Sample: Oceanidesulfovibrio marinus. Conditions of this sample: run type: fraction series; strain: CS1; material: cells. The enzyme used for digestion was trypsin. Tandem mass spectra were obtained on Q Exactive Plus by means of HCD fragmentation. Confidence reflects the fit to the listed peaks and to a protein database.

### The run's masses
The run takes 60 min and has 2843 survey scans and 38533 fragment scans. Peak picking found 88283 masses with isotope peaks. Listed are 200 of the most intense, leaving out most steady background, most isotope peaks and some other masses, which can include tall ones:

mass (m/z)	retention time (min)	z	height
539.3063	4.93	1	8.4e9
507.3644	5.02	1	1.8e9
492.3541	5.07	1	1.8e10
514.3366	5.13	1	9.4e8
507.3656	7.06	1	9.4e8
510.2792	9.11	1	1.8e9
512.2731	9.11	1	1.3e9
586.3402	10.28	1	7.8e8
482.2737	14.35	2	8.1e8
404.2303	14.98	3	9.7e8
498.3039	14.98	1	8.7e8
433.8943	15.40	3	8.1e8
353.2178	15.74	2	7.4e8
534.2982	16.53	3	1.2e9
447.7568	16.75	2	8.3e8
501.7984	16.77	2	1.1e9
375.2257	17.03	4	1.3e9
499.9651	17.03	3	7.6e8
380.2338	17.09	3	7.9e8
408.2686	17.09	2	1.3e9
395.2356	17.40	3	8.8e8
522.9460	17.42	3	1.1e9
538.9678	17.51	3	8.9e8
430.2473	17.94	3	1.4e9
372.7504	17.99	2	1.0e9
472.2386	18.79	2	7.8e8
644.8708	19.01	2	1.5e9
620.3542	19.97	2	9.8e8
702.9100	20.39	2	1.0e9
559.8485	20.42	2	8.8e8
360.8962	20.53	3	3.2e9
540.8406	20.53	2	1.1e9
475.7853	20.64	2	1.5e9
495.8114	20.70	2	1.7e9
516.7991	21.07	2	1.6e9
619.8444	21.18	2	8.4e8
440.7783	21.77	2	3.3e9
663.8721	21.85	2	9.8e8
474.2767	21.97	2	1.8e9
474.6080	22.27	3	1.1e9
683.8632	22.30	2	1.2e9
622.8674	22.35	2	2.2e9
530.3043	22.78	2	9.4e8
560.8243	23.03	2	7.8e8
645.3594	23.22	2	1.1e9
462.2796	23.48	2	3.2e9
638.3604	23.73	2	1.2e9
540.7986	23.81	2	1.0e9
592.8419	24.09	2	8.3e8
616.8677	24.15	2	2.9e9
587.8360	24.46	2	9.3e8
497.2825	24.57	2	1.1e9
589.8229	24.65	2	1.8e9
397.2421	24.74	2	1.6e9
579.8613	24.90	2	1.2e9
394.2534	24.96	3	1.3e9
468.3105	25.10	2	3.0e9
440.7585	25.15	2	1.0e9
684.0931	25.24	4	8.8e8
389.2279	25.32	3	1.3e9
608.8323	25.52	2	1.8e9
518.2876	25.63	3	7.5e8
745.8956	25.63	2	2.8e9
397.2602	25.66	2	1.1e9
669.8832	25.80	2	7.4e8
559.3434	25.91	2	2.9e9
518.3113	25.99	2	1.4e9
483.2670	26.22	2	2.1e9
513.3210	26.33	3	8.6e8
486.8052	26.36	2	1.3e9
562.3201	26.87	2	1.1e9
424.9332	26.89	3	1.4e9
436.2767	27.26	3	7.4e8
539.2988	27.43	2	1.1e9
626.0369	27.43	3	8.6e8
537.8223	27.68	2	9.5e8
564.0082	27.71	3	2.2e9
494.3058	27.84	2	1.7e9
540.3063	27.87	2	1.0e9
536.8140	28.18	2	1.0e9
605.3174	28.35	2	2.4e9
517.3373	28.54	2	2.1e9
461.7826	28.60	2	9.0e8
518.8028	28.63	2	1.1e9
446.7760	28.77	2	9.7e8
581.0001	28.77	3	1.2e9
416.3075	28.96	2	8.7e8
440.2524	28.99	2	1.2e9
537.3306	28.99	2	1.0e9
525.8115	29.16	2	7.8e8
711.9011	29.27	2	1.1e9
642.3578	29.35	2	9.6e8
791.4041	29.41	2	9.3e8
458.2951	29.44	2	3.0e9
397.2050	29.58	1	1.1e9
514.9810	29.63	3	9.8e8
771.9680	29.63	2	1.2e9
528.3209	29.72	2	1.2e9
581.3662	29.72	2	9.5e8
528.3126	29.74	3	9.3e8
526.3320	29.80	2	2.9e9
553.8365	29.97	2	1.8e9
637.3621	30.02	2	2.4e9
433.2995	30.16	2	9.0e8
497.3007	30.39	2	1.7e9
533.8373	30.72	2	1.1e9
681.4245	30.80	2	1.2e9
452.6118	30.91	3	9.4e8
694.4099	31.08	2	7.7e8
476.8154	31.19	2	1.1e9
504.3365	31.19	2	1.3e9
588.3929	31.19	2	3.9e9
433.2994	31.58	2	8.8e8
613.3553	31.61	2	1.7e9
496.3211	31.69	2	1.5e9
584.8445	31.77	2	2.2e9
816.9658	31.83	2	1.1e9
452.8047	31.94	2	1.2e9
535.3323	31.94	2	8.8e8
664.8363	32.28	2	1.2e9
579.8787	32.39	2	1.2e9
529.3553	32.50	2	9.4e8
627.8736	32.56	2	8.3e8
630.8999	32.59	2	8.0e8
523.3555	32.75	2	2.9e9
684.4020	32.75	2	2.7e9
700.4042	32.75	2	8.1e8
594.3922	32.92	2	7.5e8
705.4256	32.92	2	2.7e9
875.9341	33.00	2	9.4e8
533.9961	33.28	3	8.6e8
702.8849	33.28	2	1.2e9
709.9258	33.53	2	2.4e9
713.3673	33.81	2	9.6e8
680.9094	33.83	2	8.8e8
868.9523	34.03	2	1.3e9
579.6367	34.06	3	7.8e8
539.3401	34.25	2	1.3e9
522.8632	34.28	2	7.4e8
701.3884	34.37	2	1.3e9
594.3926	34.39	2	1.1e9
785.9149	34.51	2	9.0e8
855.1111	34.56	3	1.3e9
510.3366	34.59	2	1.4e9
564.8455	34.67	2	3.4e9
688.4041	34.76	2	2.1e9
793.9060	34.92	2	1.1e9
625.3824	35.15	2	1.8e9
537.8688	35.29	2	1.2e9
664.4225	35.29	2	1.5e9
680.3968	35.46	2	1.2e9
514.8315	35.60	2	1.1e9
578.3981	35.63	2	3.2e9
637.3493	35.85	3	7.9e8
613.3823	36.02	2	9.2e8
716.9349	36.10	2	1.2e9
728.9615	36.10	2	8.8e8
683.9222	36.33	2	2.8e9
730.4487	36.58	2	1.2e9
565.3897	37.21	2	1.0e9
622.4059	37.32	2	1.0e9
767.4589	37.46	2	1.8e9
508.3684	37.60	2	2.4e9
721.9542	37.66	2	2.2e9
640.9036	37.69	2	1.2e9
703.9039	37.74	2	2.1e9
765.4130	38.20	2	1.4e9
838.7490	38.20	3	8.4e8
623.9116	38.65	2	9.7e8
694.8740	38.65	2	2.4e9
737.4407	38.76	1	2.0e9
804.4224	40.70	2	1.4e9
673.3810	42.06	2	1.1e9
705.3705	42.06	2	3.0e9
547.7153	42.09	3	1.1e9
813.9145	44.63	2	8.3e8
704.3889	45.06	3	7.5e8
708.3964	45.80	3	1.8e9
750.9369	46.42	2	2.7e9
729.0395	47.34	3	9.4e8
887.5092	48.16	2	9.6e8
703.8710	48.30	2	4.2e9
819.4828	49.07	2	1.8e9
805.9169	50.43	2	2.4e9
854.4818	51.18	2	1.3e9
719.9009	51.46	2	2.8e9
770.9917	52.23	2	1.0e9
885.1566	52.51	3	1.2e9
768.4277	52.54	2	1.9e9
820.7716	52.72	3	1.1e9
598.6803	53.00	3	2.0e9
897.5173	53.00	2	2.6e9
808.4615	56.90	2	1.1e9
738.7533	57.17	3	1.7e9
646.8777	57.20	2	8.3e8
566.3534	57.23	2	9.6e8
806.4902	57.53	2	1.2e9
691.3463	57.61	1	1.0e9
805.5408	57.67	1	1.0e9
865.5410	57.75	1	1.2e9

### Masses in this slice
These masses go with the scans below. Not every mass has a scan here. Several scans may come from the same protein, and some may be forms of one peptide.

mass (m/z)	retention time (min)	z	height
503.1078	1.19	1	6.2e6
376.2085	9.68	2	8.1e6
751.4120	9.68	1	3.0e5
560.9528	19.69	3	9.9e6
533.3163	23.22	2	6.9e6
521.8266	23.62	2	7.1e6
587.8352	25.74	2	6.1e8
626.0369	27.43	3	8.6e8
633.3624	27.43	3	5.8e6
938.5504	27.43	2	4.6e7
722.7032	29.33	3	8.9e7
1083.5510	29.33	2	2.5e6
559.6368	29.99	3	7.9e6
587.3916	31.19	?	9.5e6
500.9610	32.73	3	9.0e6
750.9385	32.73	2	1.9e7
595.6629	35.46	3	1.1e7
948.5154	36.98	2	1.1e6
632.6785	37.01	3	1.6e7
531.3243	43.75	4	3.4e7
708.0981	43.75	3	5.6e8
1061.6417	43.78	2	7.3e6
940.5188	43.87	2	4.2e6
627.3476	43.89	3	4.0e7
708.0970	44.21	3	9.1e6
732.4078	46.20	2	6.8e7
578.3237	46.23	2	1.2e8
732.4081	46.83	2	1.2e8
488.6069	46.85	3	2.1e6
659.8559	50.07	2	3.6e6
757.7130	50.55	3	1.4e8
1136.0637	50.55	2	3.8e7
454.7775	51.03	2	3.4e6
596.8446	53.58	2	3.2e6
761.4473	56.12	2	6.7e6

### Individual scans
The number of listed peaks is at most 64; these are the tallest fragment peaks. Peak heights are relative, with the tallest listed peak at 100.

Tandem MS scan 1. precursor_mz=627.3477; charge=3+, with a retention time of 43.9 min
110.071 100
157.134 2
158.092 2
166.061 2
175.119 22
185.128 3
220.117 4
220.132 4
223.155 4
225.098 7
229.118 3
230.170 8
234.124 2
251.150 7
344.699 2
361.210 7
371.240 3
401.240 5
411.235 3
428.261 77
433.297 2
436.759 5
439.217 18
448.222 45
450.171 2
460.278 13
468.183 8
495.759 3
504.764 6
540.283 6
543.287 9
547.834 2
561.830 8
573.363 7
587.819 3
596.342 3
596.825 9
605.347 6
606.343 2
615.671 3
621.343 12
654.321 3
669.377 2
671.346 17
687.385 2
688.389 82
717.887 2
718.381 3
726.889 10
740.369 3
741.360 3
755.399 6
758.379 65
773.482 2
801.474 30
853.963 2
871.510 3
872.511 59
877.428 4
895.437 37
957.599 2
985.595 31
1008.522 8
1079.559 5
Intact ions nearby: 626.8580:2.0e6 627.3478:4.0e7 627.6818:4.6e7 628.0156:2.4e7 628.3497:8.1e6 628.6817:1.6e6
Interpreted peaks:
| m/z | ion |
|---|---|
| 175.119 | y1 |
| 371.240 | y3 |
| 428.261 | y4 |
| 543.287 | y5 |
| 671.346 | y6 |
| 758.379 | y7 |
| 895.437 | y8 |
| 448.222 | y8 2+ |
| 1008.522 | y9 |
| 504.764 | y9 2+ |
| 1079.559 | y10 |
| 540.283 | y10 2+ |
| 596.825 | y11 2+ |
| 361.210 | b1 |
| 460.278 | b2 |
| 573.363 | b3 |
| 688.389 | b4 |
| 801.474 | b5 |
| 872.511 | b6 |
| 985.595 | b7 |
| 561.830 | b8 2+ |
| 605.347 | b9 2+ |
| 669.377 | b10 2+ |
| 726.889 | b11 2+ |
| 755.399 | b12 2+ |
| 158.092 | y1-NH3 |
| 411.235 | y4-NH3 |
| 654.321 | y6-NH3 |
| 740.369 | y7-H2O |
| 877.428 | y8-H2O |
| 439.217 | y8-H2O 2+ |
| 495.759 | y9-H2O 2+ |
| 587.819 | y11-H2O 2+ |
| 596.342 | b9-H2O 2+ |
| 717.887 | b11-H2O 2+ |
| 718.381 | b11-NH3 2+ |
| 773.482 | a5 |
| 957.599 | a7 |
| 621.343 | prec-H2O 3+ |
| 157.134 | internal-IA-CO |
| 185.128 | internal-IA |
| 223.155 | internal-LH-CO |
| 225.098 | internal-HS |
| 229.118 | internal-LD |
| 251.150 | internal-LH |
| 468.183 | internal-HSQD |
| 110.071 | immonium H |
| 230.170 | cleaved tag |
Likeliest peptide: (+229.16)-MVLDIALHSQDGPVR
Assignment confidence: 0.99
Protein: RrF2 family transcriptional regulator (DQK91_01770, A0A6P1ZN03)

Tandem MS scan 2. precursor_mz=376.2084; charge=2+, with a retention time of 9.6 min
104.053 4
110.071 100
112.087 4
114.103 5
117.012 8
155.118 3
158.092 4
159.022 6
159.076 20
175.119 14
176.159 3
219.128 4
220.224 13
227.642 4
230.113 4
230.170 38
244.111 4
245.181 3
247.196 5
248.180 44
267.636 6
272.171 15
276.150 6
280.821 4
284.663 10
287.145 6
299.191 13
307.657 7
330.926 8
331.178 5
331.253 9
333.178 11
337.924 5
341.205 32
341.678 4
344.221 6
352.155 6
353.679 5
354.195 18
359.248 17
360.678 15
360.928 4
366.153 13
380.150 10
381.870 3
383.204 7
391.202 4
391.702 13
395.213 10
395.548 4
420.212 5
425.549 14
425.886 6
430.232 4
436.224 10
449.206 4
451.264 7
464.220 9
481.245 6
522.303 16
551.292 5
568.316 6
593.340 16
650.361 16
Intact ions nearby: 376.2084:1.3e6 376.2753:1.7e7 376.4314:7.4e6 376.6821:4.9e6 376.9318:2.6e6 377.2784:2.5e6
Interpreted peaks:
| m/z | ion |
|---|---|
| 175.119 | y1 |
| 451.264 | y3 |
| 522.303 | y4 |
| 593.340 | y5 |
| 650.361 | y6 |
| 159.076 | b2 |
| 230.113 | b3 |
| 158.092 | y1-NH3 |
| 112.087 | immonium R-NH3 |
Likeliest peptide: TGAAYLR
Assignment confidence: 0.99
Protein: Beta sliding clamp (DQK91_03980, A0A6P1ZNG6)

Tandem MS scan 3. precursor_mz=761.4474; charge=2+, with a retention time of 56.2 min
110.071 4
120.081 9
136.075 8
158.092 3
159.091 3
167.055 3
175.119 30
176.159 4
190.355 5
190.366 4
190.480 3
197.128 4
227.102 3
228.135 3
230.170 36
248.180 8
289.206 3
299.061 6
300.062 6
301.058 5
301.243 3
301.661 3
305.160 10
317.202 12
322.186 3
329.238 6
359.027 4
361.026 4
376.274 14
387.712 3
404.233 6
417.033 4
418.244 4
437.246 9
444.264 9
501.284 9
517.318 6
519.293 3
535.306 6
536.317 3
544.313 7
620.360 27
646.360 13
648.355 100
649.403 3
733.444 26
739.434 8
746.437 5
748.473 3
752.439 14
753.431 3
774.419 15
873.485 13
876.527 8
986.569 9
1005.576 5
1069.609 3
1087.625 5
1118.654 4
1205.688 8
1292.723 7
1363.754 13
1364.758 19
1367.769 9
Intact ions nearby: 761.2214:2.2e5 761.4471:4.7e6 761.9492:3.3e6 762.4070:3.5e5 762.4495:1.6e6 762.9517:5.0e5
Interpreted peaks:
| m/z | ion |
|---|---|
| 175.119 | y1 |
| 322.186 | y2 |
| 536.317 | y4 |
| 649.403 | y5 |
| 748.473 | y6 |
| 876.527 | y7 |
| 1005.576 | y8 |
| 1118.654 | y9 |
| 1205.688 | y10 |
| 317.202 | b1 |
| 404.233 | b2 |
| 517.318 | b3 |
| 646.360 | b4 |
| 774.419 | b5 |
| 873.485 | b6 |
| 986.569 | b7 |
| 1087.625 | b8 |
| 158.092 | y1-NH3 |
| 305.160 | y2-NH3 |
| 418.244 | y3-NH3 |
| 519.293 | y4-NH3 |
| 1069.609 | b8-H2O |
| 289.206 | a1 |
| 752.439 | prec-H2O 2+ |
| 120.081 | immonium F |
| 230.170 | cleaved tag |
Likeliest peptide: (+229.16)-SSLEQVITLFR
Assignment confidence: 0.99
Protein: histidine kinase (DQK91_14535, A0A6P1ZHZ0)

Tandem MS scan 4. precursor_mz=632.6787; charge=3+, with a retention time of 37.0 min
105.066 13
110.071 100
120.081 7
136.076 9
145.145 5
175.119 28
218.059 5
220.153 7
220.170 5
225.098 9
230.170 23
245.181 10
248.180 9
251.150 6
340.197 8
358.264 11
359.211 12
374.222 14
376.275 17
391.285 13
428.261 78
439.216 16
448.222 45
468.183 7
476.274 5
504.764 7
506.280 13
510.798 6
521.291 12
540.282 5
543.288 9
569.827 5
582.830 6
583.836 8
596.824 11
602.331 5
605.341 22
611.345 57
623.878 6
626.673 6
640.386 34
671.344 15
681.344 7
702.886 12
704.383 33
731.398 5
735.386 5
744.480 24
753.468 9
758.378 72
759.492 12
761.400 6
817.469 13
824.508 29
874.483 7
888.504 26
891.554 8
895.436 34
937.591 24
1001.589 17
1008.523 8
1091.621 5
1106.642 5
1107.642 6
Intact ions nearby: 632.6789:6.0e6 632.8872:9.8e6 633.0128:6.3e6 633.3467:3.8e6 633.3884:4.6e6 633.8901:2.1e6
Compared with scan 1, this peptide measures about 15.99 Da heavier. Recurring here: that scan's y6, y7, y8, y8 2+, y9, y9 2+, y10 2+ and y11 2+. Shifted by that mass: scan 1's b2 to 476.274, b4 to 704.383, b5 to 817.469, b6 to 888.504, b7 to 1001.589.
Interpreted peaks:
| m/z | ion |
|---|---|
| 175.119 | y1 |
| 428.261 | y4 |
| 543.288 | y5 |
| 671.344 | y6 |
| 758.378 | y7 |
| 895.436 | y8 |
| 448.222 | y8 2+ |
| 1008.523 | y9 |
| 504.764 | y9 2+ |
| 540.282 | y10 2+ |
| 596.824 | y11 2+ |
| 476.274 | b2 |
| 704.383 | b4 |
| 817.469 | b5 |
| 888.504 | b6 |
| 1001.589 | b7 |
| 569.827 | b8 2+ |
| 439.216 | y8-H2O 2+ |
| 640.386 | b4-CH4SO |
| 753.468 | b5-CH4SO |
| 824.508 | b6-CH4SO |
| 937.591 | b7-CH4SO |
| 611.345 | prec-CH4SO 3+ |
| 626.673 | prec-H2O 3+ |
| 225.098 | internal-HS |
| 251.150 | internal-LH |
| 468.183 | internal-HSQD |
| 110.071 | immonium H |
| 230.170 | cleaved tag |
Likeliest peptide: (+229.16)-M(+15.99)VLDIALHSQDGPVR
Assignment confidence: 0.99
Protein: RrF2 family transcriptional regulator (DQK91_01770, A0A6P1ZN03)

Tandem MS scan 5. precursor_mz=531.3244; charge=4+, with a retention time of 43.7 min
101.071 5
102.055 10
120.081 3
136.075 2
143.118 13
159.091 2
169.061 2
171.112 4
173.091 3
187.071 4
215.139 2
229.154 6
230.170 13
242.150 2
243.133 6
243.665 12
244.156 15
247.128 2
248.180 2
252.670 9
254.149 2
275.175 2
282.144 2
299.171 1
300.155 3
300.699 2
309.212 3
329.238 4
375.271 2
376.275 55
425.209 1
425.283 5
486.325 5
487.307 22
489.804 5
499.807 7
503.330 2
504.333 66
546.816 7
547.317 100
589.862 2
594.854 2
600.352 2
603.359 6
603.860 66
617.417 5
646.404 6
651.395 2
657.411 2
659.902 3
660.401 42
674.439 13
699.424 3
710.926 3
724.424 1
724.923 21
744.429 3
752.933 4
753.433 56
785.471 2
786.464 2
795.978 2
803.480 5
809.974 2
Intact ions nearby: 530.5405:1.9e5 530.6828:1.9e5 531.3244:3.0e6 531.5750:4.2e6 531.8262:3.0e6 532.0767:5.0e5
Interpreted peaks:
| m/z | ion |
|---|---|
| 376.275 | y1 |
| 504.333 | y2 |
| 252.670 | y2 2+ |
| 617.417 | y3 |
| 309.212 | y3 2+ |
| 674.439 | y4 |
| 803.480 | y5 |
| 329.238 | b1 |
| 425.283 | b3 2+ |
| 489.804 | b4 2+ |
| 547.317 | b5 2+ |
| 603.860 | b6 2+ |
| 660.401 | b7 2+ |
| 724.923 | b8 2+ |
| 753.433 | b9 2+ |
| 809.974 | b10 2+ |
| 486.325 | y2-H2O |
| 487.307 | y2-NH3 |
| 244.156 | y2-NH3 2+ |
| 300.699 | y3-NH3 2+ |
| 657.411 | y4-NH3 |
| 785.471 | y5-H2O |
| 594.854 | b6-H2O 2+ |
| 651.395 | b7-H2O 2+ |
| 744.429 | b9-H2O 2+ |
| 143.118 | internal-GL-CO |
| 169.061 | internal-EG-H2O |
| 171.112 | internal-GL |
| 187.071 | internal-EG |
| 215.139 | internal-LE-CO |
| 242.150 | internal-LQ |
| 243.133 | internal-LE |
| 282.144 | internal-LEG-H2O |
| 299.171 | internal-GLQ |
| 300.155 | internal-LEG |
| 101.071 | immonium Q |
| 102.055 | immonium E |
| 136.075 | immonium Y |
| 230.170 | cleaved tag |
Likeliest peptide: (+229.16)-VYK(+229.16)EDILEGLQK(+229.16)
Assignment confidence: 0.99
Protein: Beta sliding clamp (DQK91_03980, A0A6P1ZNG6)

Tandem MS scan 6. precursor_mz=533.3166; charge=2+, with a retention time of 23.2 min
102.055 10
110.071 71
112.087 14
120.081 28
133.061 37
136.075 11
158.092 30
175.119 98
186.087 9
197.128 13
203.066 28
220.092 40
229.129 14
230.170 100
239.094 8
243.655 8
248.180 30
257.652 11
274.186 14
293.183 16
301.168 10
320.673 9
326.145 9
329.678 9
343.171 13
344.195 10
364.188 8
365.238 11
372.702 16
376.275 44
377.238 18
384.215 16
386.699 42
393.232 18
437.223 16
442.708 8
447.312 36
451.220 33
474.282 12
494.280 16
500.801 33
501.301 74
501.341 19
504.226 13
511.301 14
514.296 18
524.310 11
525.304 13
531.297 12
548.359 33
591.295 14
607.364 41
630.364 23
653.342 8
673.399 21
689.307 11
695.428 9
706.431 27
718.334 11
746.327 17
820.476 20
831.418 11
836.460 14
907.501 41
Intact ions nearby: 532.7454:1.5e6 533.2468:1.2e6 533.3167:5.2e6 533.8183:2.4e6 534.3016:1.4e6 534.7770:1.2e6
Interpreted peaks:
| m/z | ion |
|---|---|
| 175.119 | y1 |
| 673.399 | y6 |
| 393.232 | b1 |
| 494.280 | b2 |
| 607.364 | b3 |
| 706.431 | b4 |
| 820.476 | b5 |
| 158.092 | y1-NH3 |
| 229.129 | y2-NH3 |
| 343.171 | y3-NH3 |
| 365.238 | a1 |
| 524.310 | prec-H2O 2+ |
| 112.087 | immonium R-NH3 |
| 136.075 | immonium Y |
| 230.170 | cleaved tag |
Likeliest peptide: (+229.16)-YTLVNAR
Assignment confidence: 0.98
Protein: BMP family ABC transporter substrate-binding protein (E8L03_10130, A0ABX6NHT7)

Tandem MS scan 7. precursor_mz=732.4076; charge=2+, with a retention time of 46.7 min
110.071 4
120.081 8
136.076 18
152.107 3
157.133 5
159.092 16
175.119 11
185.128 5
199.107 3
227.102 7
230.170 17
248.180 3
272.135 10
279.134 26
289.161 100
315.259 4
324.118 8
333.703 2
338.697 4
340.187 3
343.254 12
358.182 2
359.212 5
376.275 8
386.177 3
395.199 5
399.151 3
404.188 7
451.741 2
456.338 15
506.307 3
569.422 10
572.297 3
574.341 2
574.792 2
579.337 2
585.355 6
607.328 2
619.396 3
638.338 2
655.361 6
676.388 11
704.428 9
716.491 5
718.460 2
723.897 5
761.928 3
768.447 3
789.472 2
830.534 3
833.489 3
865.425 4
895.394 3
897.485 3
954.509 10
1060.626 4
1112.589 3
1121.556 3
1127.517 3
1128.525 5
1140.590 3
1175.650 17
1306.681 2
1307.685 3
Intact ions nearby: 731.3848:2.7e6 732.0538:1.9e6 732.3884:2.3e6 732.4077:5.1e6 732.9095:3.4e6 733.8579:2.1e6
Interpreted peaks:
| m/z | ion |
|---|---|
| 175.119 | y1 |
| 289.161 | y2 |
| 404.188 | y3 |
| 895.394 | y7 |
| 1121.556 | y9 |
| 343.254 | b1 |
| 456.338 | b2 |
| 569.422 | b3 |
| 716.491 | b4 |
| 830.534 | b5 |
| 1060.626 | b7 |
| 1175.650 | b8 |
| 272.135 | y2-NH3 |
| 386.177 | y3-H2O |
| 315.259 | a1 |
| 723.897 | prec-NH3 2+ |
| 120.081 | immonium F |
| 230.170 | cleaved tag |
Likeliest peptide: (+229.16)-LLIFNTEN(+0.98)NR
Assignment confidence: 0.99
Protein: Beta sliding clamp (DQK91_03980, A0A6P1ZNG6)

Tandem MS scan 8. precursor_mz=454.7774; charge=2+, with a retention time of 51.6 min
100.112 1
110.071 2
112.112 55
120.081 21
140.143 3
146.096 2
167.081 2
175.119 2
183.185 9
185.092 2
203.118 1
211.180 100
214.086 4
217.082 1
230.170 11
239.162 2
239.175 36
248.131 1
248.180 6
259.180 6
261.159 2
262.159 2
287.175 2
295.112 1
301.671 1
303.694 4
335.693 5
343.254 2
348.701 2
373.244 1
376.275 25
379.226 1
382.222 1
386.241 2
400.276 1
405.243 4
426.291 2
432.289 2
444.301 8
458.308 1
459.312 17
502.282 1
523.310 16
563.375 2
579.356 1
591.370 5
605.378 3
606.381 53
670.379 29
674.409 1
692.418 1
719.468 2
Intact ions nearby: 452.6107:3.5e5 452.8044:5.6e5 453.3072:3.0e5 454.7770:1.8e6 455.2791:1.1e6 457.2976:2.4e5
Interpreted peaks: none made
Likeliest peptide: not identified

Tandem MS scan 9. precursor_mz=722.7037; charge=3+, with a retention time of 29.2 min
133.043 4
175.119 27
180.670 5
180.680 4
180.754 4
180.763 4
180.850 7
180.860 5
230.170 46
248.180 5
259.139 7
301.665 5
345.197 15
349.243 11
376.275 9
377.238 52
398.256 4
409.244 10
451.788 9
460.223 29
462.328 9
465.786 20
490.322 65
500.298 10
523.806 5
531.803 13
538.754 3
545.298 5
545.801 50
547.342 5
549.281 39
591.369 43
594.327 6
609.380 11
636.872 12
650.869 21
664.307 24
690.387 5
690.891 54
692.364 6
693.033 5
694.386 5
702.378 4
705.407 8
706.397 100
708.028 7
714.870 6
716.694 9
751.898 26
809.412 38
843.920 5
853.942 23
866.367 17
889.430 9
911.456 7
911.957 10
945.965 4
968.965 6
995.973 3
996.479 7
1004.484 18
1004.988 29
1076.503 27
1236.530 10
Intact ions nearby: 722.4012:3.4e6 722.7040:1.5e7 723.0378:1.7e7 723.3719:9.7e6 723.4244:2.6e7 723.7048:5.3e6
Interpreted peaks:
| m/z | ion |
|---|---|
| 175.119 | y1 |
| 549.281 | y4 |
| 664.307 | y5 |
| 866.367 | y7 |
| 1076.503 | y9 |
| 538.754 | y9 2+ |
| 1236.530 | y10 |
| 853.942 | y12 2+ |
| 911.456 | y13 2+ |
| 345.197 | b1 |
| 460.223 | b2 |
| 409.244 | b3 2+ |
| 465.786 | b4 2+ |
| 545.801 | b5 2+ |
| 594.327 | b6 2+ |
| 650.869 | b7 2+ |
| 694.386 | b8 2+ |
| 751.898 | b9 2+ |
| 809.412 | b10 2+ |
| 889.430 | b11 2+ |
| 945.965 | b12 2+ |
| 259.139 | y2-NH3 |
| 716.694 | prec-H2O 3+ |
| 133.043 | immonium C(cam) |
| 230.170 | cleaved tag |
| 911.957 | y13 2+ 13C |
Likeliest peptide: (+229.16)-DDK(+229.16)IC(+57.02)PISDDC(+57.02)LTR
Assignment confidence: 0.99
Protein: RrF2 family transcriptional regulator (DQK91_01770, A0A6P1ZN03)

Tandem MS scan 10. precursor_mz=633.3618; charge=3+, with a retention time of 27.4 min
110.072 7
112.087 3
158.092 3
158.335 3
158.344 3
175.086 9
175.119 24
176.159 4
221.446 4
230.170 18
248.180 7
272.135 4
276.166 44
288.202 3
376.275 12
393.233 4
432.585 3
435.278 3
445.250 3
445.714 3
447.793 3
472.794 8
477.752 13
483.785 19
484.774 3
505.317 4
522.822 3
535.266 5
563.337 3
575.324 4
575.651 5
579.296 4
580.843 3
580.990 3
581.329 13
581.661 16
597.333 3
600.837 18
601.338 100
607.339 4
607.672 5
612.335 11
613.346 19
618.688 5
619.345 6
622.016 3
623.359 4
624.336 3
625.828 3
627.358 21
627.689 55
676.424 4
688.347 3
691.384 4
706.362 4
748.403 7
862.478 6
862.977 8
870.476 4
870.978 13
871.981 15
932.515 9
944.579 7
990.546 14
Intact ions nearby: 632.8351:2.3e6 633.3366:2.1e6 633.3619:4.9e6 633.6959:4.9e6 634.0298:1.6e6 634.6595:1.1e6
Interpreted peaks: none made
Likeliest peptide: none found

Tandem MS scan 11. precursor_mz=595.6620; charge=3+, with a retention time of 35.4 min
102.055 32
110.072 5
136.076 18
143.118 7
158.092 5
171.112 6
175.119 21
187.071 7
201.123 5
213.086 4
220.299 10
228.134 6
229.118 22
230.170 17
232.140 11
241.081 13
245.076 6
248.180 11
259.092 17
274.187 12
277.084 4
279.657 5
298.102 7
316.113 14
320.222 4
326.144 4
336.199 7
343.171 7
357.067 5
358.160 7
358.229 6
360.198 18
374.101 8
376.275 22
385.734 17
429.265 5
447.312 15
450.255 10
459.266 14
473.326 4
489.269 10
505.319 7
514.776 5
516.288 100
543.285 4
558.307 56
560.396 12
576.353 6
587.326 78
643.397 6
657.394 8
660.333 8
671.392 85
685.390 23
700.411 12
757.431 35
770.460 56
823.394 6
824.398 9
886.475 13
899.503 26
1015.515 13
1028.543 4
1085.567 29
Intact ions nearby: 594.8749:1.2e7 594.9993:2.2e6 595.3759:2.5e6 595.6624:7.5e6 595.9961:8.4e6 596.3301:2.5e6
Interpreted peaks:
| m/z | ion |
|---|---|
| 175.119 | y1 |
| 232.140 | y2 |
| 360.198 | y3 |
| 459.266 | y4 |
| 516.288 | y5 |
| 587.326 | y6 |
| 700.411 | y7 |
| 757.431 | y8 |
| 886.475 | y9 |
| 1015.515 | y10 |
| 358.229 | b1 |
| 429.265 | b2 |
| 558.307 | b3 |
| 671.392 | b4 |
| 770.460 | b5 |
| 899.503 | b6 |
| 1028.543 | b7 |
| 1085.567 | b8 |
| 158.092 | y1-NH3 |
| 343.171 | y3-NH3 |
| 643.397 | a4 |
| 143.118 | internal-GL-CO |
| 171.112 | internal-GL |
| 187.071 | internal-EG |
| 201.123 | internal-VE-CO |
| 228.134 | internal-VQ |
| 229.118 | internal-VE |
| 241.081 | internal-EE-H2O |
| 259.092 | internal-EE |
| 298.102 | internal-EEG-H2O |
| 316.113 | internal-EEG |
| 358.160 | internal-VEE |
| 102.055 | immonium E |
| 230.170 | cleaved tag |
Likeliest peptide: (+229.16)-QAEIVEEGLAGVQGR
Assignment confidence: 0.99
Protein: Beta sliding clamp (DQK91_03980, A0A6P1ZNG6)

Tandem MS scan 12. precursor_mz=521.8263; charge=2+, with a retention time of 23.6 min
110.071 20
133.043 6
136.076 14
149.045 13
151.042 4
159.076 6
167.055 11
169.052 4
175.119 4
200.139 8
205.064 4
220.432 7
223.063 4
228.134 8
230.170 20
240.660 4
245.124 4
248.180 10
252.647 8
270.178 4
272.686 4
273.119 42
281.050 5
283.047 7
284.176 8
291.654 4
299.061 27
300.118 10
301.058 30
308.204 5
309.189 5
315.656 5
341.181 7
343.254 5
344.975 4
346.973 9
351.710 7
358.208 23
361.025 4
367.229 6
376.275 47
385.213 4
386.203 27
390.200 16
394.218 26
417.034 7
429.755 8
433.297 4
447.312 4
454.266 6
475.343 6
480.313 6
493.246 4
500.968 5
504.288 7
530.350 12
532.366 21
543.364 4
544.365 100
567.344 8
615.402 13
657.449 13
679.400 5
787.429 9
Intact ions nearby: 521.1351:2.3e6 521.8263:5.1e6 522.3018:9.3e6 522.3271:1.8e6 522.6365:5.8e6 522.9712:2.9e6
Interpreted peaks:
| m/z | ion |
|---|---|
| 376.275 | y1 |
| 447.312 | y2 |
| 544.365 | y3 |
| 657.449 | y4 |
| 159.076 | b2 |
| 273.119 | b3 |
| 386.203 | b4 |
| 245.124 | a3 |
| 358.208 | a4 |
| 230.170 | cleaved tag |
Likeliest peptide: SANIIPAK(+229.16)
Assignment confidence: 0.99
Protein: Beta sliding clamp (DQK91_03980, A0A6P1ZNG6)

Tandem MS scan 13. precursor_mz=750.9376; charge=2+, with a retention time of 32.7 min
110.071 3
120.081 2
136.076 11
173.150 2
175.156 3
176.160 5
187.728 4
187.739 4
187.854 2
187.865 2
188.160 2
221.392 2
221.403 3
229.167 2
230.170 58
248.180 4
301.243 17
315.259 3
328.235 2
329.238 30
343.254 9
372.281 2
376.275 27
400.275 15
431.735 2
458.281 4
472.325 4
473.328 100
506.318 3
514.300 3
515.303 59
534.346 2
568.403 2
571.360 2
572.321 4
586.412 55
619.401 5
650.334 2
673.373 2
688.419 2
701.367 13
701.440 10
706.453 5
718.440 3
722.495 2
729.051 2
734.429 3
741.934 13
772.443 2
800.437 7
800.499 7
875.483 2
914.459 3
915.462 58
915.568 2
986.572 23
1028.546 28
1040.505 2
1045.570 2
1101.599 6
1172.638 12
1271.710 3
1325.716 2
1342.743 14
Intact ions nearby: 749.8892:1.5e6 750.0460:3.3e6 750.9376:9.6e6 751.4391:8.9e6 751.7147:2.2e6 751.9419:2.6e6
Interpreted peaks:
| m/z | ion |
|---|---|
| 376.275 | y1 |
| 473.328 | y2 |
| 586.412 | y3 |
| 701.440 | y4 |
| 986.572 | y7 |
| 1101.599 | y8 |
| 1172.638 | y9 |
| 329.238 | b1 |
| 400.275 | b2 |
| 515.303 | b3 |
| 572.321 | b4 |
| 701.367 | b5 |
| 800.437 | b6 |
| 915.462 | b7 |
| 1028.546 | b8 |
| 568.403 | y3-H2O |
| 301.243 | a1 |
| 372.281 | a2 |
| 673.373 | a5 |
| 772.443 | a6 |
| 741.934 | prec-H2O 2+ |
| 230.170 | cleaved tag |
Likeliest peptide: (+229.16)-VADGEVDIPK(+229.16)
Assignment confidence: 0.99
Protein: BMP family ABC transporter substrate-binding protein (E8L03_10130, A0ABX6NHT7)

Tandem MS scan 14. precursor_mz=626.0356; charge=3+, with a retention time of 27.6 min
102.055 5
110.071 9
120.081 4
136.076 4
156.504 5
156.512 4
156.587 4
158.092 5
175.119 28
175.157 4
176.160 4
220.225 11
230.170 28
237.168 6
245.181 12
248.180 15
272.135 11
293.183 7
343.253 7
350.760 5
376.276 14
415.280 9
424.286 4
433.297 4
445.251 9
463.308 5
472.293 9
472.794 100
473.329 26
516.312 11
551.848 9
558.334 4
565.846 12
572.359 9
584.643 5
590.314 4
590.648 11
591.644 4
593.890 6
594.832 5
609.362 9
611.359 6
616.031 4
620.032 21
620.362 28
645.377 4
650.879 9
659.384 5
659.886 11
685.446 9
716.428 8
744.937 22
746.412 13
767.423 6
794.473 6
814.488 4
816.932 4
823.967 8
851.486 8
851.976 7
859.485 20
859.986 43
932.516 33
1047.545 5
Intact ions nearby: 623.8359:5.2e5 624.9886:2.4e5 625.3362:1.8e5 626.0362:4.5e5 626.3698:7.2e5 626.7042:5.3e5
Interpreted peaks:
| m/z | ion |
|---|---|
| 175.119 | y1 |
| 445.251 | y4 |
| 558.334 | y5 |
| 659.384 | y6 |
| 746.412 | y7 |
| 932.516 | y9 |
| 1047.545 | y10 |
| 767.423 | y12 2+ |
| 343.253 | b1 |
| 350.760 | b2 2+ |
| 415.280 | b3 2+ |
| 472.794 | b4 2+ |
| 516.312 | b5 2+ |
| 565.846 | b6 2+ |
| 609.362 | b7 2+ |
| 659.886 | b8 2+ |
| 716.428 | b9 2+ |
| 744.937 | b10 2+ |
| 794.473 | b11 2+ |
| 851.486 | b12 2+ |
| 158.092 | y1-NH3 |
| 272.135 | y2-NH3 |
| 650.879 | b8-H2O 2+ |
| 620.032 | prec-H2O 3+ |
| 620.362 | prec-NH3 3+ |
| 102.055 | immonium E |
| 230.170 | cleaved tag |
Likeliest peptide: (+229.16)-LK(+229.16)EDSVSTLGVNR
Assignment confidence: 0.99
Protein: Beta sliding clamp (DQK91_03980, A0A6P1ZNG6)

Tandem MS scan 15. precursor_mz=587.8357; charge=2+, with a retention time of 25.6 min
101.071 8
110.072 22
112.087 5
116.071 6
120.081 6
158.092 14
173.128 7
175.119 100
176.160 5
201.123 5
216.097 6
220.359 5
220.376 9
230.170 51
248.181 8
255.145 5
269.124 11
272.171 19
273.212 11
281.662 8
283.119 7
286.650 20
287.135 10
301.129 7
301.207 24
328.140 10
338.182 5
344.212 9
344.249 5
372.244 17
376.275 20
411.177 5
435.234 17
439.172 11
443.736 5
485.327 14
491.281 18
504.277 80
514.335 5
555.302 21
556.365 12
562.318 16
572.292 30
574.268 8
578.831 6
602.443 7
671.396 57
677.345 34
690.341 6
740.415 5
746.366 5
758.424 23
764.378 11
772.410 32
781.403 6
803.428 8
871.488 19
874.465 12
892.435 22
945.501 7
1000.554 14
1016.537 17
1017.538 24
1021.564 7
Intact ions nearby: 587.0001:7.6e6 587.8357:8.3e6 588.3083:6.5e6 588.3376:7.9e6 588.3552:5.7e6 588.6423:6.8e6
Interpreted peaks:
| m/z | ion |
|---|---|
| 175.119 | y1 |
| 504.277 | y4 |
| 690.341 | y6 |
| 803.428 | y7 |
| 874.465 | y8 |
| 301.207 | b1 |
| 372.244 | b2 |
| 485.327 | b3 |
| 556.365 | b4 |
| 671.396 | b5 |
| 758.424 | b6 |
| 1000.554 | b8 |
| 158.092 | y1-NH3 |
| 287.135 | y2-NH3 |
| 740.415 | b6-H2O |
| 273.212 | a1 |
| 344.249 | a2 |
| 578.831 | prec-H2O 2+ |
| 173.128 | internal-SL-CO |
| 201.123 | internal-SL |
| 112.087 | immonium R-NH3 |
| 230.170 | cleaved tag |
Likeliest peptide: (+229.16)-AALADSLER
Assignment confidence: 0.99
Protein: Beta sliding clamp (DQK91_03980, A0A6P1ZNG6)
Probably mixed in: (+229.16)-NFADSQVTVHYPR [z=3] - y2 272.171, y3 435.234, b2 491.281, b3 562.318, y4 572.292, b4 677.345, b5 764.378, y6 772.410, b6 892.435

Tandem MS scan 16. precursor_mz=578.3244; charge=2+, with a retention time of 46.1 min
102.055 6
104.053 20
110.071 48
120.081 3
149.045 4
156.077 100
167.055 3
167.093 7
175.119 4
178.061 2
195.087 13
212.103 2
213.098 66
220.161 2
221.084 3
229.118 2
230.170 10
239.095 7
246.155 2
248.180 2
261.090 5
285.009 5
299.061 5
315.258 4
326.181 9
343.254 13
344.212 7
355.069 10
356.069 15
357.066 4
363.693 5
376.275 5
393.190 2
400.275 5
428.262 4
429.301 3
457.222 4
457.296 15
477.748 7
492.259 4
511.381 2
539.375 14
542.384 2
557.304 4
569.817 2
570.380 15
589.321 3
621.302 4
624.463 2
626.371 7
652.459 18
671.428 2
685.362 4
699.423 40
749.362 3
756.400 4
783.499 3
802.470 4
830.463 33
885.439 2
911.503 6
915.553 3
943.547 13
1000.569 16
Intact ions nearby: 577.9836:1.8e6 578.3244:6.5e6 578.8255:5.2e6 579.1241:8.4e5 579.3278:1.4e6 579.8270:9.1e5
Interpreted peaks:
| m/z | ion |
|---|---|
| 156.077 | y1 |
| 213.098 | y2 |
| 326.181 | y3 |
| 457.222 | y4 |
| 344.212 | b1 |
| 457.296 | b2 |
| 570.380 | b3 |
| 699.423 | b4 |
| 830.463 | b5 |
| 943.547 | b6 |
| 1000.569 | b7 |
| 195.087 | y2-H2O |
| 429.301 | a2 |
| 542.384 | a3 |
| 671.428 | a4 |
| 802.470 | a5 |
| 915.553 | a6 |
| 261.090 | internal-EM |
| 102.055 | immonium E |
| 104.053 | immonium M |
| 110.071 | immonium H |
| 230.170 | cleaved tag |
Likeliest peptide: (+229.16)-NLIEMLGH
Assignment confidence: 0.99
Protein: Beta sliding clamp (DQK91_03980, A0A6P1ZNG6)

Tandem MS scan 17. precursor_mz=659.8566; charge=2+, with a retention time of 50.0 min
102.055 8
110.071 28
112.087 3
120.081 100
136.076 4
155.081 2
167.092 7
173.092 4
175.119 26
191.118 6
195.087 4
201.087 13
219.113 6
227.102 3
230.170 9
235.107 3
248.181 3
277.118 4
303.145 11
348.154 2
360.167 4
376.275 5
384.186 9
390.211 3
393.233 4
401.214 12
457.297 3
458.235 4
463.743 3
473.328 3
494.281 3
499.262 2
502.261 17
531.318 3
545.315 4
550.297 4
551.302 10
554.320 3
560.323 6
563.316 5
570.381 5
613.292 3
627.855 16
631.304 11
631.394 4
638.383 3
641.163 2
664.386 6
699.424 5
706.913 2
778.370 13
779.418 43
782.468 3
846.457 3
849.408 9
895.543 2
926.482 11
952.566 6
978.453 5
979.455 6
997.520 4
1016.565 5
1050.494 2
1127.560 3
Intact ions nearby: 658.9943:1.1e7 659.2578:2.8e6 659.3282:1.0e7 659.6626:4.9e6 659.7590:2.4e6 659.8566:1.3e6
Relative to scan 16, this peptide measures about 163.06 Da heavier. The peaks in common include scan 16's b2, b3 and b4.
Interpreted peaks:
| m/z | ion |
|---|---|
| 303.145 | y2 |
| 360.167 | y3 |
| 457.297 | b2 |
| 570.381 | b3 |
| 699.424 | b4 |
| 846.457 | b5 |
| 1016.565 | b7 |
| 895.543 | b6-CH4SO |
| 952.566 | b7-CH4SO |
| 627.855 | prec-CH4SO 2+ |
| 102.055 | immonium E |
| 110.071 | immonium H |
| 120.081 | immonium F |
| 230.170 | cleaved tag |
Likeliest peptide: (+229.16)-NLIEM(+15.99)LGHF
Assignment confidence: 0.70
Close rivals: other (prob. 0.30)
Protein: Beta sliding clamp (DQK91_03980, A0A6P1ZNG6), if the peptide is right

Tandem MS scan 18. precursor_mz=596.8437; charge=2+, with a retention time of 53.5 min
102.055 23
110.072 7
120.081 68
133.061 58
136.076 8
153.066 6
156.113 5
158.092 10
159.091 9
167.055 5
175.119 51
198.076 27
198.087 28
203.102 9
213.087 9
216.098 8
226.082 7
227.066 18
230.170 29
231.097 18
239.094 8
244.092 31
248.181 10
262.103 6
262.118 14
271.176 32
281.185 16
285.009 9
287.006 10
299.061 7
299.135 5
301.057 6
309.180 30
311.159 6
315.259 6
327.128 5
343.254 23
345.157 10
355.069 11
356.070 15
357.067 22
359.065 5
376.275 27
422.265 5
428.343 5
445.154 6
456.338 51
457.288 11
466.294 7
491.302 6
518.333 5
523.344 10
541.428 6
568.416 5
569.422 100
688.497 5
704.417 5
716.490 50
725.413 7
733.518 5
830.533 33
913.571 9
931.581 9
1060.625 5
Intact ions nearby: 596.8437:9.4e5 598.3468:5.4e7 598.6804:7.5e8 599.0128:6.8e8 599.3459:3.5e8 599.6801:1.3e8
Compared with scan 7, the neutral mass is about 271.13 Da lighter. Shared peaks include that scan's b1, b2, b3, b4, b5 and b7. Moved by the same mass: scan 7's y3 to 133.061 (y1 here).
Interpreted peaks:
| m/z | ion |
|---|---|
| 133.061 | y1 |
| 262.103 | y2 |
| 343.254 | b1 |
| 456.338 | b2 |
| 569.422 | b3 |
| 716.490 | b4 |
| 830.533 | b5 |
| 931.581 | b6 |
| 1060.625 | b7 |
| 244.092 | y2-H2O |
| 913.571 | b6-H2O |
| 315.259 | a1 |
| 428.343 | a2 |
| 541.428 | a3 |
| 688.497 | a4 |
| 198.087 | internal-NT-H2O |
| 203.102 | internal-TE-CO |
| 213.087 | internal-TE-H2O |
| 216.098 | internal-NT |
| 231.097 | internal-TE |
| 262.118 | internal-FN |
| 102.055 | immonium E |
| 120.081 | immonium F |
| 230.170 | cleaved tag |
Likeliest peptide: (+229.16)-LLIFNTEN
Assignment confidence: 0.99
Protein: Beta sliding clamp (DQK91_03980, A0A6P1ZNG6)

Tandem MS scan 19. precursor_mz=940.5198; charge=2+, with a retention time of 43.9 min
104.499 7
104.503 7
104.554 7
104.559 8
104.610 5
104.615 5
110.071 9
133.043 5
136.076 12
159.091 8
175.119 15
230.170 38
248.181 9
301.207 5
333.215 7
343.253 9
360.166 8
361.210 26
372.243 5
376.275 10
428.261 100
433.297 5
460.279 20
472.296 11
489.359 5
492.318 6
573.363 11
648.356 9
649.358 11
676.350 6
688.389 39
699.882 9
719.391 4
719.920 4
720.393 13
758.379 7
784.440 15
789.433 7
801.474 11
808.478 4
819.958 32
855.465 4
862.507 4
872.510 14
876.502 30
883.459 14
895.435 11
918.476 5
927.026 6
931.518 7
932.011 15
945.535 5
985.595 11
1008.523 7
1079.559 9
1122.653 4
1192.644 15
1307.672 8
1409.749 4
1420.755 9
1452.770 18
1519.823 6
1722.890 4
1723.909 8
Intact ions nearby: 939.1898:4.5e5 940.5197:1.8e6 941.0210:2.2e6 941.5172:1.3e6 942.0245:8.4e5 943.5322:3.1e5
The same neutral mass as scan 1, in a different charge state and at about the same time. Shared peaks include that scan's b6, b7, y1, y4, y7, y8, y9 and y10.
Interpreted peaks:
| m/z | ion |
|---|---|
| 175.119 | y1 |
| 428.261 | y4 |
| 758.379 | y7 |
| 895.435 | y8 |
| 1008.523 | y9 |
| 1079.559 | y10 |
| 1192.644 | y11 |
| 1307.672 | y12 |
| 1420.755 | y13 |
| 1519.823 | y14 |
| 361.210 | b1 |
| 460.279 | b2 |
| 573.363 | b3 |
| 688.389 | b4 |
| 801.474 | b5 |
| 872.510 | b6 |
| 985.595 | b7 |
| 1122.653 | b8 |
| 1452.770 | b11 |
| 333.215 | a1 |
| 931.518 | prec-H2O 2+ |
| 932.011 | prec-NH3 2+ |
| 110.071 | immonium H |
| 230.170 | cleaved tag |
Likeliest peptide: (+229.16)-MVLDIALHSQDGPVR
Assignment confidence: 0.99
Protein: RrF2 family transcriptional regulator (DQK91_01770, A0A6P1ZN03)

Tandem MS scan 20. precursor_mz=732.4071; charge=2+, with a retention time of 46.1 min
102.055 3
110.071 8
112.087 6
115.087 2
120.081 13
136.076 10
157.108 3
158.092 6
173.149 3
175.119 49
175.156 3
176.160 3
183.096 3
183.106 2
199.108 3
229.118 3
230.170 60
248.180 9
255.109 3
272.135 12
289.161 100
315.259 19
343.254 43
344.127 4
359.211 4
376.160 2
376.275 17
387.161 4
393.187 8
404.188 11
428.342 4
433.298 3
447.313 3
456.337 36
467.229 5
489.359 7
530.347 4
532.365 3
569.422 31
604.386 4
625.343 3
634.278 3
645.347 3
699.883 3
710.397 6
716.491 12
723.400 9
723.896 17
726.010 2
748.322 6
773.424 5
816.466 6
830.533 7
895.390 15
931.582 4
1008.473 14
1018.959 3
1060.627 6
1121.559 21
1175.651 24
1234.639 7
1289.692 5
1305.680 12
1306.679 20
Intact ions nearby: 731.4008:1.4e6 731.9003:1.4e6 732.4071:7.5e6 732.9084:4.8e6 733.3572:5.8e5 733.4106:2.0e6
Same precursor as scan 7. Shared peaks include scan 7's b5, b7, b8, y1, y2, y3, y7 and y9.
Interpreted peaks:
| m/z | ion |
|---|---|
| 175.119 | y1 |
| 289.161 | y2 |
| 404.188 | y3 |
| 634.278 | y5 |
| 748.322 | y6 |
| 895.390 | y7 |
| 1008.473 | y8 |
| 1121.559 | y9 |
| 343.254 | b1 |
| 456.337 | b2 |
| 569.422 | b3 |
| 716.491 | b4 |
| 830.533 | b5 |
| 931.582 | b6 |
| 1060.627 | b7 |
| 1175.651 | b8 |
| 1289.692 | b9 |
| 157.108 | y1-H2O |
| 158.092 | y1-NH3 |
| 272.135 | y2-NH3 |
| 387.161 | y3-NH3 |
| 315.259 | a1 |
| 428.342 | a2 |
| 723.400 | prec-H2O 2+ |
| 723.896 | prec-NH3 2+ |
| 102.055 | immonium E |
| 112.087 | immonium R-NH3 |
| 120.081 | immonium F |
| 230.170 | cleaved tag |
Likeliest peptide: (+229.16)-LLIFNTEN(+0.98)NR
Assignment confidence: 0.99
Protein: Beta sliding clamp (DQK91_03980, A0A6P1ZNG6)

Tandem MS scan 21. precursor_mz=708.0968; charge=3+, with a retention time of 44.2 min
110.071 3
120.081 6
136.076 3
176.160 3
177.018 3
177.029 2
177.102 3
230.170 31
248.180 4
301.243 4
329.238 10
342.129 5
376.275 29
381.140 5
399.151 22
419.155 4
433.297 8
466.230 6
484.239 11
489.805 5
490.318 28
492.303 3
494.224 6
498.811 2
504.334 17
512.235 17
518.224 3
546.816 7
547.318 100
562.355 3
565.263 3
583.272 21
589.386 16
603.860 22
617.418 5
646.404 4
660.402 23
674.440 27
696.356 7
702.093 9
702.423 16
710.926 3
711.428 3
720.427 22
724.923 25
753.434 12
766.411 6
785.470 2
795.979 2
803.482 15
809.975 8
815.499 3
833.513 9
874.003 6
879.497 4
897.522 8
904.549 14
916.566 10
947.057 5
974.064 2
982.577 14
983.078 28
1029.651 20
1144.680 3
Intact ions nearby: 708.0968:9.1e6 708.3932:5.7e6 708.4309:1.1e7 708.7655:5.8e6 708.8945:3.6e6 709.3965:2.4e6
The same neutral mass as scan 5, at another charge. The peaks in common include that scan's b8 2+, b9 2+, b10 2+, y1, y2, y3, y4 and y5.
Interpreted peaks:
| m/z | ion |
|---|---|
| 376.275 | y1 |
| 504.334 | y2 |
| 617.418 | y3 |
| 674.440 | y4 |
| 803.482 | y5 |
| 916.566 | y6 |
| 1029.651 | y7 |
| 1144.680 | y8 |
| 897.522 | y11 2+ |
| 329.238 | b1 |
| 492.303 | b2 |
| 489.805 | b4 2+ |
| 547.318 | b5 2+ |
| 603.860 | b6 2+ |
| 660.402 | b7 2+ |
| 724.923 | b8 2+ |
| 753.434 | b9 2+ |
| 809.975 | b10 2+ |
| 874.003 | b11 2+ |
| 785.470 | y5-H2O |
| 301.243 | a1 |
| 702.093 | prec-H2O 3+ |
| 702.423 | prec-NH3 3+ |
| 136.076 | immonium Y |
| 230.170 | cleaved tag |
Likeliest peptide: (+229.16)-VYK(+229.16)EDILEGLQK(+229.16)
Assignment confidence: 0.99
Protein: Beta sliding clamp (DQK91_03980, A0A6P1ZNG6)

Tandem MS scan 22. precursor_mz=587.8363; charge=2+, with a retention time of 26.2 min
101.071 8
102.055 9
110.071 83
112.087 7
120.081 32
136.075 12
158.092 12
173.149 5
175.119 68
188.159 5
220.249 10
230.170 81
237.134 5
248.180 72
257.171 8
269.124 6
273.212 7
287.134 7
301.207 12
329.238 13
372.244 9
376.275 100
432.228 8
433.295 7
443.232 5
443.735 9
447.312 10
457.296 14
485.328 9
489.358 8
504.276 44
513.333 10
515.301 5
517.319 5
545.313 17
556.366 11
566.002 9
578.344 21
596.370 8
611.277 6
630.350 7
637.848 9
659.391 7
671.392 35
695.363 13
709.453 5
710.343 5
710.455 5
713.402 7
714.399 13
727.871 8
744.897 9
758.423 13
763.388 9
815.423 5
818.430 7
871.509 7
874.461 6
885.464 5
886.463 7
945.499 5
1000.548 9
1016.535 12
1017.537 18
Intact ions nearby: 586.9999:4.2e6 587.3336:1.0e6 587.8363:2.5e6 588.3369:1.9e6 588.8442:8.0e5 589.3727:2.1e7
The same precursor as scan 15. Shared peaks include that scan's b3, b4, b5, b6, b8, y1, y4 and y8.
Interpreted peaks:
| m/z | ion |
|---|---|
| 175.119 | y1 |
| 504.276 | y4 |
| 874.461 | y8 |
| 301.207 | b1 |
| 372.244 | b2 |
| 485.328 | b3 |
| 556.366 | b4 |
| 671.392 | b5 |
| 758.423 | b6 |
| 871.509 | b7 |
| 1000.548 | b8 |
| 158.092 | y1-NH3 |
| 287.134 | y2-NH3 |
| 273.212 | a1 |
| 102.055 | immonium E |
| 112.087 | immonium R-NH3 |
| 230.170 | cleaved tag |
Likeliest peptide: (+229.16)-AALADSLER
Assignment confidence: 0.99
Protein: Beta sliding clamp (DQK91_03980, A0A6P1ZNG6)

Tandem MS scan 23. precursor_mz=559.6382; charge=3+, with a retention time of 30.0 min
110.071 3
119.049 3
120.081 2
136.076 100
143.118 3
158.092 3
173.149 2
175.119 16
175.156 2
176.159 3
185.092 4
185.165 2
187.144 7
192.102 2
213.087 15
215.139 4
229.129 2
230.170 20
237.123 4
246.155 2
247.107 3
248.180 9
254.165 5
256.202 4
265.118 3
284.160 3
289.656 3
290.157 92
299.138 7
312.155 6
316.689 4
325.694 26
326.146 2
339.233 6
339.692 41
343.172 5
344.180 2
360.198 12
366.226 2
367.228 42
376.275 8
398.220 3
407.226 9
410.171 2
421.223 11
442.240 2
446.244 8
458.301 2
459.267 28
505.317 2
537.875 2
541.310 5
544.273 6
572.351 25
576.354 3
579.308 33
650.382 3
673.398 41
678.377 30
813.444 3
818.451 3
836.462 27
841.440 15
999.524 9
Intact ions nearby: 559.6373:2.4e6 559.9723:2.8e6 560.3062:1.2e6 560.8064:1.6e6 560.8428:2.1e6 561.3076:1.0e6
Interpreted peaks:
| m/z | ion |
|---|---|
| 175.119 | y1 |
| 246.155 | y2 |
| 360.198 | y3 |
| 459.267 | y4 |
| 572.351 | y5 |
| 673.398 | y6 |
| 836.462 | y7 |
| 999.524 | y8 |
| 367.228 | b1 |
| 579.308 | b3 |
| 290.157 | b3 2+ |
| 678.377 | b4 |
| 339.692 | b4 2+ |
| 841.440 | b5 |
| 421.223 | b5 2+ |
| 158.092 | y1-NH3 |
| 229.129 | y2-NH3 |
| 343.172 | y3-NH3 |
| 442.240 | y4-NH3 |
| 818.451 | y7-H2O |
| 544.273 | b7-H2O 2+ |
| 339.233 | a1 |
| 650.382 | a4 |
| 813.444 | a5 |
| 185.092 | internal-PD-CO |
| 187.144 | internal-TL-CO |
| 213.087 | internal-PD |
| 215.139 | internal-TL |
| 237.123 | internal-YT-CO |
| 247.107 | internal-YT-H2O |
| 265.118 | internal-YT |
| 312.155 | internal-PDV |
| 110.071 | immonium H |
| 136.076 | immonium Y |
| 230.170 | cleaved tag |
Likeliest peptide: (+229.16)-HPDVYYTLVNAR
Assignment confidence: 0.99
Protein: BMP family ABC transporter substrate-binding protein (E8L03_10130, A0ABX6NHT7)

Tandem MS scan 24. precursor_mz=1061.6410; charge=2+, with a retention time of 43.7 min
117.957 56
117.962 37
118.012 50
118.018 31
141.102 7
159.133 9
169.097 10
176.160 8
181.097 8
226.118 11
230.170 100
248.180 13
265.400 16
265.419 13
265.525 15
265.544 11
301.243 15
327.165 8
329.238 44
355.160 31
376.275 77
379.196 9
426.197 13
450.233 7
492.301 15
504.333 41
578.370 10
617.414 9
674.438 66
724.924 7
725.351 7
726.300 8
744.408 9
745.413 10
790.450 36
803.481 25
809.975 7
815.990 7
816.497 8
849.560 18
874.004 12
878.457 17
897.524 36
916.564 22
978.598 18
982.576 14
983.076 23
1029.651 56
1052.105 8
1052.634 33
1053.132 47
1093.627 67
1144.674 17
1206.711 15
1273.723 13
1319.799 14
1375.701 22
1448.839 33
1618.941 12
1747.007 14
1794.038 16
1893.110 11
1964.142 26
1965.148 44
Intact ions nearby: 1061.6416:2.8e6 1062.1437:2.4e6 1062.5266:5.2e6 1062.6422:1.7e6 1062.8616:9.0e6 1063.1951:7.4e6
The same neutral mass as scan 5, at another charge and at about the same time. Shared peaks include that scan's b1, b8 2+, b10 2+, y1, y2, y3, y4 and y5.
Interpreted peaks:
| m/z | ion |
|---|---|
| 376.275 | y1 |
| 504.333 | y2 |
| 617.414 | y3 |
| 674.438 | y4 |
| 803.481 | y5 |
| 916.564 | y6 |
| 1029.651 | y7 |
| 1144.674 | y8 |
| 1273.723 | y9 |
| 815.990 | y10 2+ |
| 1794.038 | y11 |
| 897.524 | y11 2+ |
| 329.238 | b1 |
| 492.301 | b2 |
| 849.560 | b3 |
| 978.598 | b4 |
| 1093.627 | b5 |
| 1206.711 | b6 |
| 1319.799 | b7 |
| 1448.839 | b8 |
| 724.924 | b8 2+ |
| 1618.941 | b10 |
| 809.975 | b10 2+ |
| 1747.007 | b11 |
| 874.004 | b11 2+ |
| 301.243 | a1 |
| 1052.634 | prec-H2O 2+ |
| 1053.132 | prec-NH3 2+ |
| 230.170 | cleaved tag |
| 816.497 | y10 2+ 13C |
Likeliest peptide: (+229.16)-VYK(+229.16)EDILEGLQK(+229.16)
Assignment confidence: 0.99
Protein: Beta sliding clamp (DQK91_03980, A0A6P1ZNG6)

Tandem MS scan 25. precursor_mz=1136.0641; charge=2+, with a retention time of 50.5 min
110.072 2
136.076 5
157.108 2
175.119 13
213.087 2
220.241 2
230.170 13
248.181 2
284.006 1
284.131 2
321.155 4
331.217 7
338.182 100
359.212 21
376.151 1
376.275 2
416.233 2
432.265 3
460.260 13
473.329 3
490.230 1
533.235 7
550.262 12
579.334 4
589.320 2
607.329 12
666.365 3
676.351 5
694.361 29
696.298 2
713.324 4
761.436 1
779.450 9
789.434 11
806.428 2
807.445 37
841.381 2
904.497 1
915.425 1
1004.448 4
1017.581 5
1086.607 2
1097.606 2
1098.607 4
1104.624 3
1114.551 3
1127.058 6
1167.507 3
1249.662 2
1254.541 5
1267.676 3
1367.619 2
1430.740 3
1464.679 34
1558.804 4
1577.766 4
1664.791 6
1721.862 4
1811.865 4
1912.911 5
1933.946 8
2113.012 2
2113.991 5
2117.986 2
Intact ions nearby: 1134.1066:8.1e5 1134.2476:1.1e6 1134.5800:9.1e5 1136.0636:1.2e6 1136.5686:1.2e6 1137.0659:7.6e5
Interpreted peaks:
| m/z | ion |
|---|---|
| 175.119 | y1 |
| 338.182 | y2 |
| 550.262 | y4 |
| 713.324 | y5 |
| 841.381 | y6 |
| 1004.448 | y7 |
| 1167.507 | y8 |
| 1254.541 | y9 |
| 1367.619 | y10 |
| 1464.679 | y11 |
| 1577.766 | y12 |
| 1664.791 | y13 |
| 1811.865 | y14 |
| 1912.911 | y15 |
| 359.212 | b1 |
| 460.260 | b2 |
| 607.329 | b3 |
| 694.361 | b4 |
| 807.445 | b5 |
| 904.497 | b6 |
| 1017.581 | b7 |
| 1267.676 | b9 |
| 1430.740 | b10 |
| 1558.804 | b11 |
| 1721.862 | b12 |
| 1933.946 | b14 |
| 157.108 | y1-H2O |
| 321.155 | y2-NH3 |
| 533.235 | y4-NH3 |
| 696.298 | y5-NH3 |
| 589.320 | b3-H2O |
| 676.351 | b4-H2O |
| 789.434 | b5-H2O |
| 1086.607 | b8-H2O |
| 1249.662 | b9-H2O |
| 331.217 | a1 |
| 432.265 | a2 |
| 579.334 | a3 |
| 666.365 | a4 |
| 779.450 | a5 |
| 1127.058 | prec-H2O 2+ |
| 213.087 | internal-PD |
| 376.151 | internal-YPD |
| 136.076 | immonium Y |
| 230.170 | cleaved tag |
Likeliest peptide: (+229.16)-ETFSLPLSYYQYPDYR
Assignment confidence: 0.99
Protein: Beta sliding clamp (DQK91_03980, A0A6P1ZNG6)

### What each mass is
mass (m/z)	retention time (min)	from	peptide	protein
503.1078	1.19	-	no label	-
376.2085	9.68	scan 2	TGAAYLR	Beta sliding clamp (A0A6P1ZNG6)
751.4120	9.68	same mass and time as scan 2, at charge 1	TGAAYLR	Beta sliding clamp (A0A6P1ZNG6)
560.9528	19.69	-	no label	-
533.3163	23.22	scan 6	(+229.16)-YTLVNAR	BMP family ABC transporter substrate-binding protein (A0ABX6NHT7)
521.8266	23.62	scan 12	SANIIPAK(+229.16)	Beta sliding clamp (A0A6P1ZNG6)
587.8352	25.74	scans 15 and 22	(+229.16)-AALADSLER	Beta sliding clamp (A0A6P1ZNG6)
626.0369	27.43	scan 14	(+229.16)-LK(+229.16)EDSVSTLGVNR	Beta sliding clamp (A0A6P1ZNG6)
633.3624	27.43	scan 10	no label	-
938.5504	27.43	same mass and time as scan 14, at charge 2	(+229.16)-LK(+229.16)EDSVSTLGVNR	Beta sliding clamp (A0A6P1ZNG6)
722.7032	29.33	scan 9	(+229.16)-DDK(+229.16)IC(+57.02)PISDDC(+57.02)LTR	RrF2 family transcriptional regulator (A0A6P1ZN03)
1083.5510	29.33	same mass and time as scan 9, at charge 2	(+229.16)-DDK(+229.16)IC(+57.02)PISDDC(+57.02)LTR	RrF2 family transcriptional regulator (A0A6P1ZN03)
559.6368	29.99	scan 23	(+229.16)-HPDVYYTLVNAR	BMP family ABC transporter substrate-binding protein (A0ABX6NHT7)
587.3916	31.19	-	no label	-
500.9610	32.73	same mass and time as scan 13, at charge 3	(+229.16)-VADGEVDIPK(+229.16)	BMP family ABC transporter substrate-binding protein (A0ABX6NHT7)
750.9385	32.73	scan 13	(+229.16)-VADGEVDIPK(+229.16)	BMP family ABC transporter substrate-binding protein (A0ABX6NHT7)
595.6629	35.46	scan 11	(+229.16)-QAEIVEEGLAGVQGR	Beta sliding clamp (A0A6P1ZNG6)
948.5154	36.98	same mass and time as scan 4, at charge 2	(+229.16)-M(+15.99)VLDIALHSQDGPVR	RrF2 family transcriptional regulator (A0A6P1ZN03)
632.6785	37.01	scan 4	(+229.16)-M(+15.99)VLDIALHSQDGPVR	RrF2 family transcriptional regulator (A0A6P1ZN03)
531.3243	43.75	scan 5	(+229.16)-VYK(+229.16)EDILEGLQK(+229.16)	Beta sliding clamp (A0A6P1ZNG6)
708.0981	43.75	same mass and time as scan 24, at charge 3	(+229.16)-VYK(+229.16)EDILEGLQK(+229.16)	Beta sliding clamp (A0A6P1ZNG6)
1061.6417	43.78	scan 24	(+229.16)-VYK(+229.16)EDILEGLQK(+229.16)	Beta sliding clamp (A0A6P1ZNG6)
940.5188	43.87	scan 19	(+229.16)-MVLDIALHSQDGPVR	RrF2 family transcriptional regulator (A0A6P1ZN03)
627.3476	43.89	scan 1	(+229.16)-MVLDIALHSQDGPVR	RrF2 family transcriptional regulator (A0A6P1ZN03)
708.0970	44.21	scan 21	(+229.16)-VYK(+229.16)EDILEGLQK(+229.16)	Beta sliding clamp (A0A6P1ZNG6)
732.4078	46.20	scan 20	(+229.16)-LLIFNTEN(+0.98)NR	Beta sliding clamp (A0A6P1ZNG6)
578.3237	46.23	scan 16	(+229.16)-NLIEMLGH	Beta sliding clamp (A0A6P1ZNG6)
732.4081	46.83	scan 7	(+229.16)-LLIFNTEN(+0.98)NR	Beta sliding clamp (A0A6P1ZNG6)
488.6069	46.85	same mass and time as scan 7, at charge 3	(+229.16)-LLIFNTEN(+0.98)NR	Beta sliding clamp (A0A6P1ZNG6)
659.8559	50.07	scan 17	(+229.16)-NLIEM(+15.99)LGHF (uncertain)	Beta sliding clamp (A0A6P1ZNG6), if the peptide is right
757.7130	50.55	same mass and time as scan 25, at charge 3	(+229.16)-ETFSLPLSYYQYPDYR	Beta sliding clamp (A0A6P1ZNG6)
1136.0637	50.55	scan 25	(+229.16)-ETFSLPLSYYQYPDYR	Beta sliding clamp (A0A6P1ZNG6)
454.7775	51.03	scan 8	no label	-
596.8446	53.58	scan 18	(+229.16)-LLIFNTEN	Beta sliding clamp (A0A6P1ZNG6)
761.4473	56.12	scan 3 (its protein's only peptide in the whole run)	(+229.16)-SSLEQVITLFR	histidine kinase (A0A6P1ZHZ0) (rests on one peptide)

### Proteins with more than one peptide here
- Scans 1, 4, 9 and 19: 2 peptides of RrF2 family transcriptional regulator (DQK91_01770, A0A6P1ZN03). These scans cover residues 13-27 and 95-108 of its 148 residues.
- Scans 2, 5, 7, 11, 12, 14, 15, 16, 18, 20, 21, 22, 24 and 25: 10 peptides of Beta sliding clamp (DQK91_03980, A0A6P1ZNG6). These scans cover residues 5-31, 58-72, 238-253, 259-290 and 334-341 of its 388 residues. Scan 17 may belong here too.
- Scans 6, 13 and 23: 3 peptides of BMP family ABC transporter substrate-binding protein (E8L03_10130, A0ABX6NHT7). These scans cover residues 164-175 and 378-387 of its 392 residues.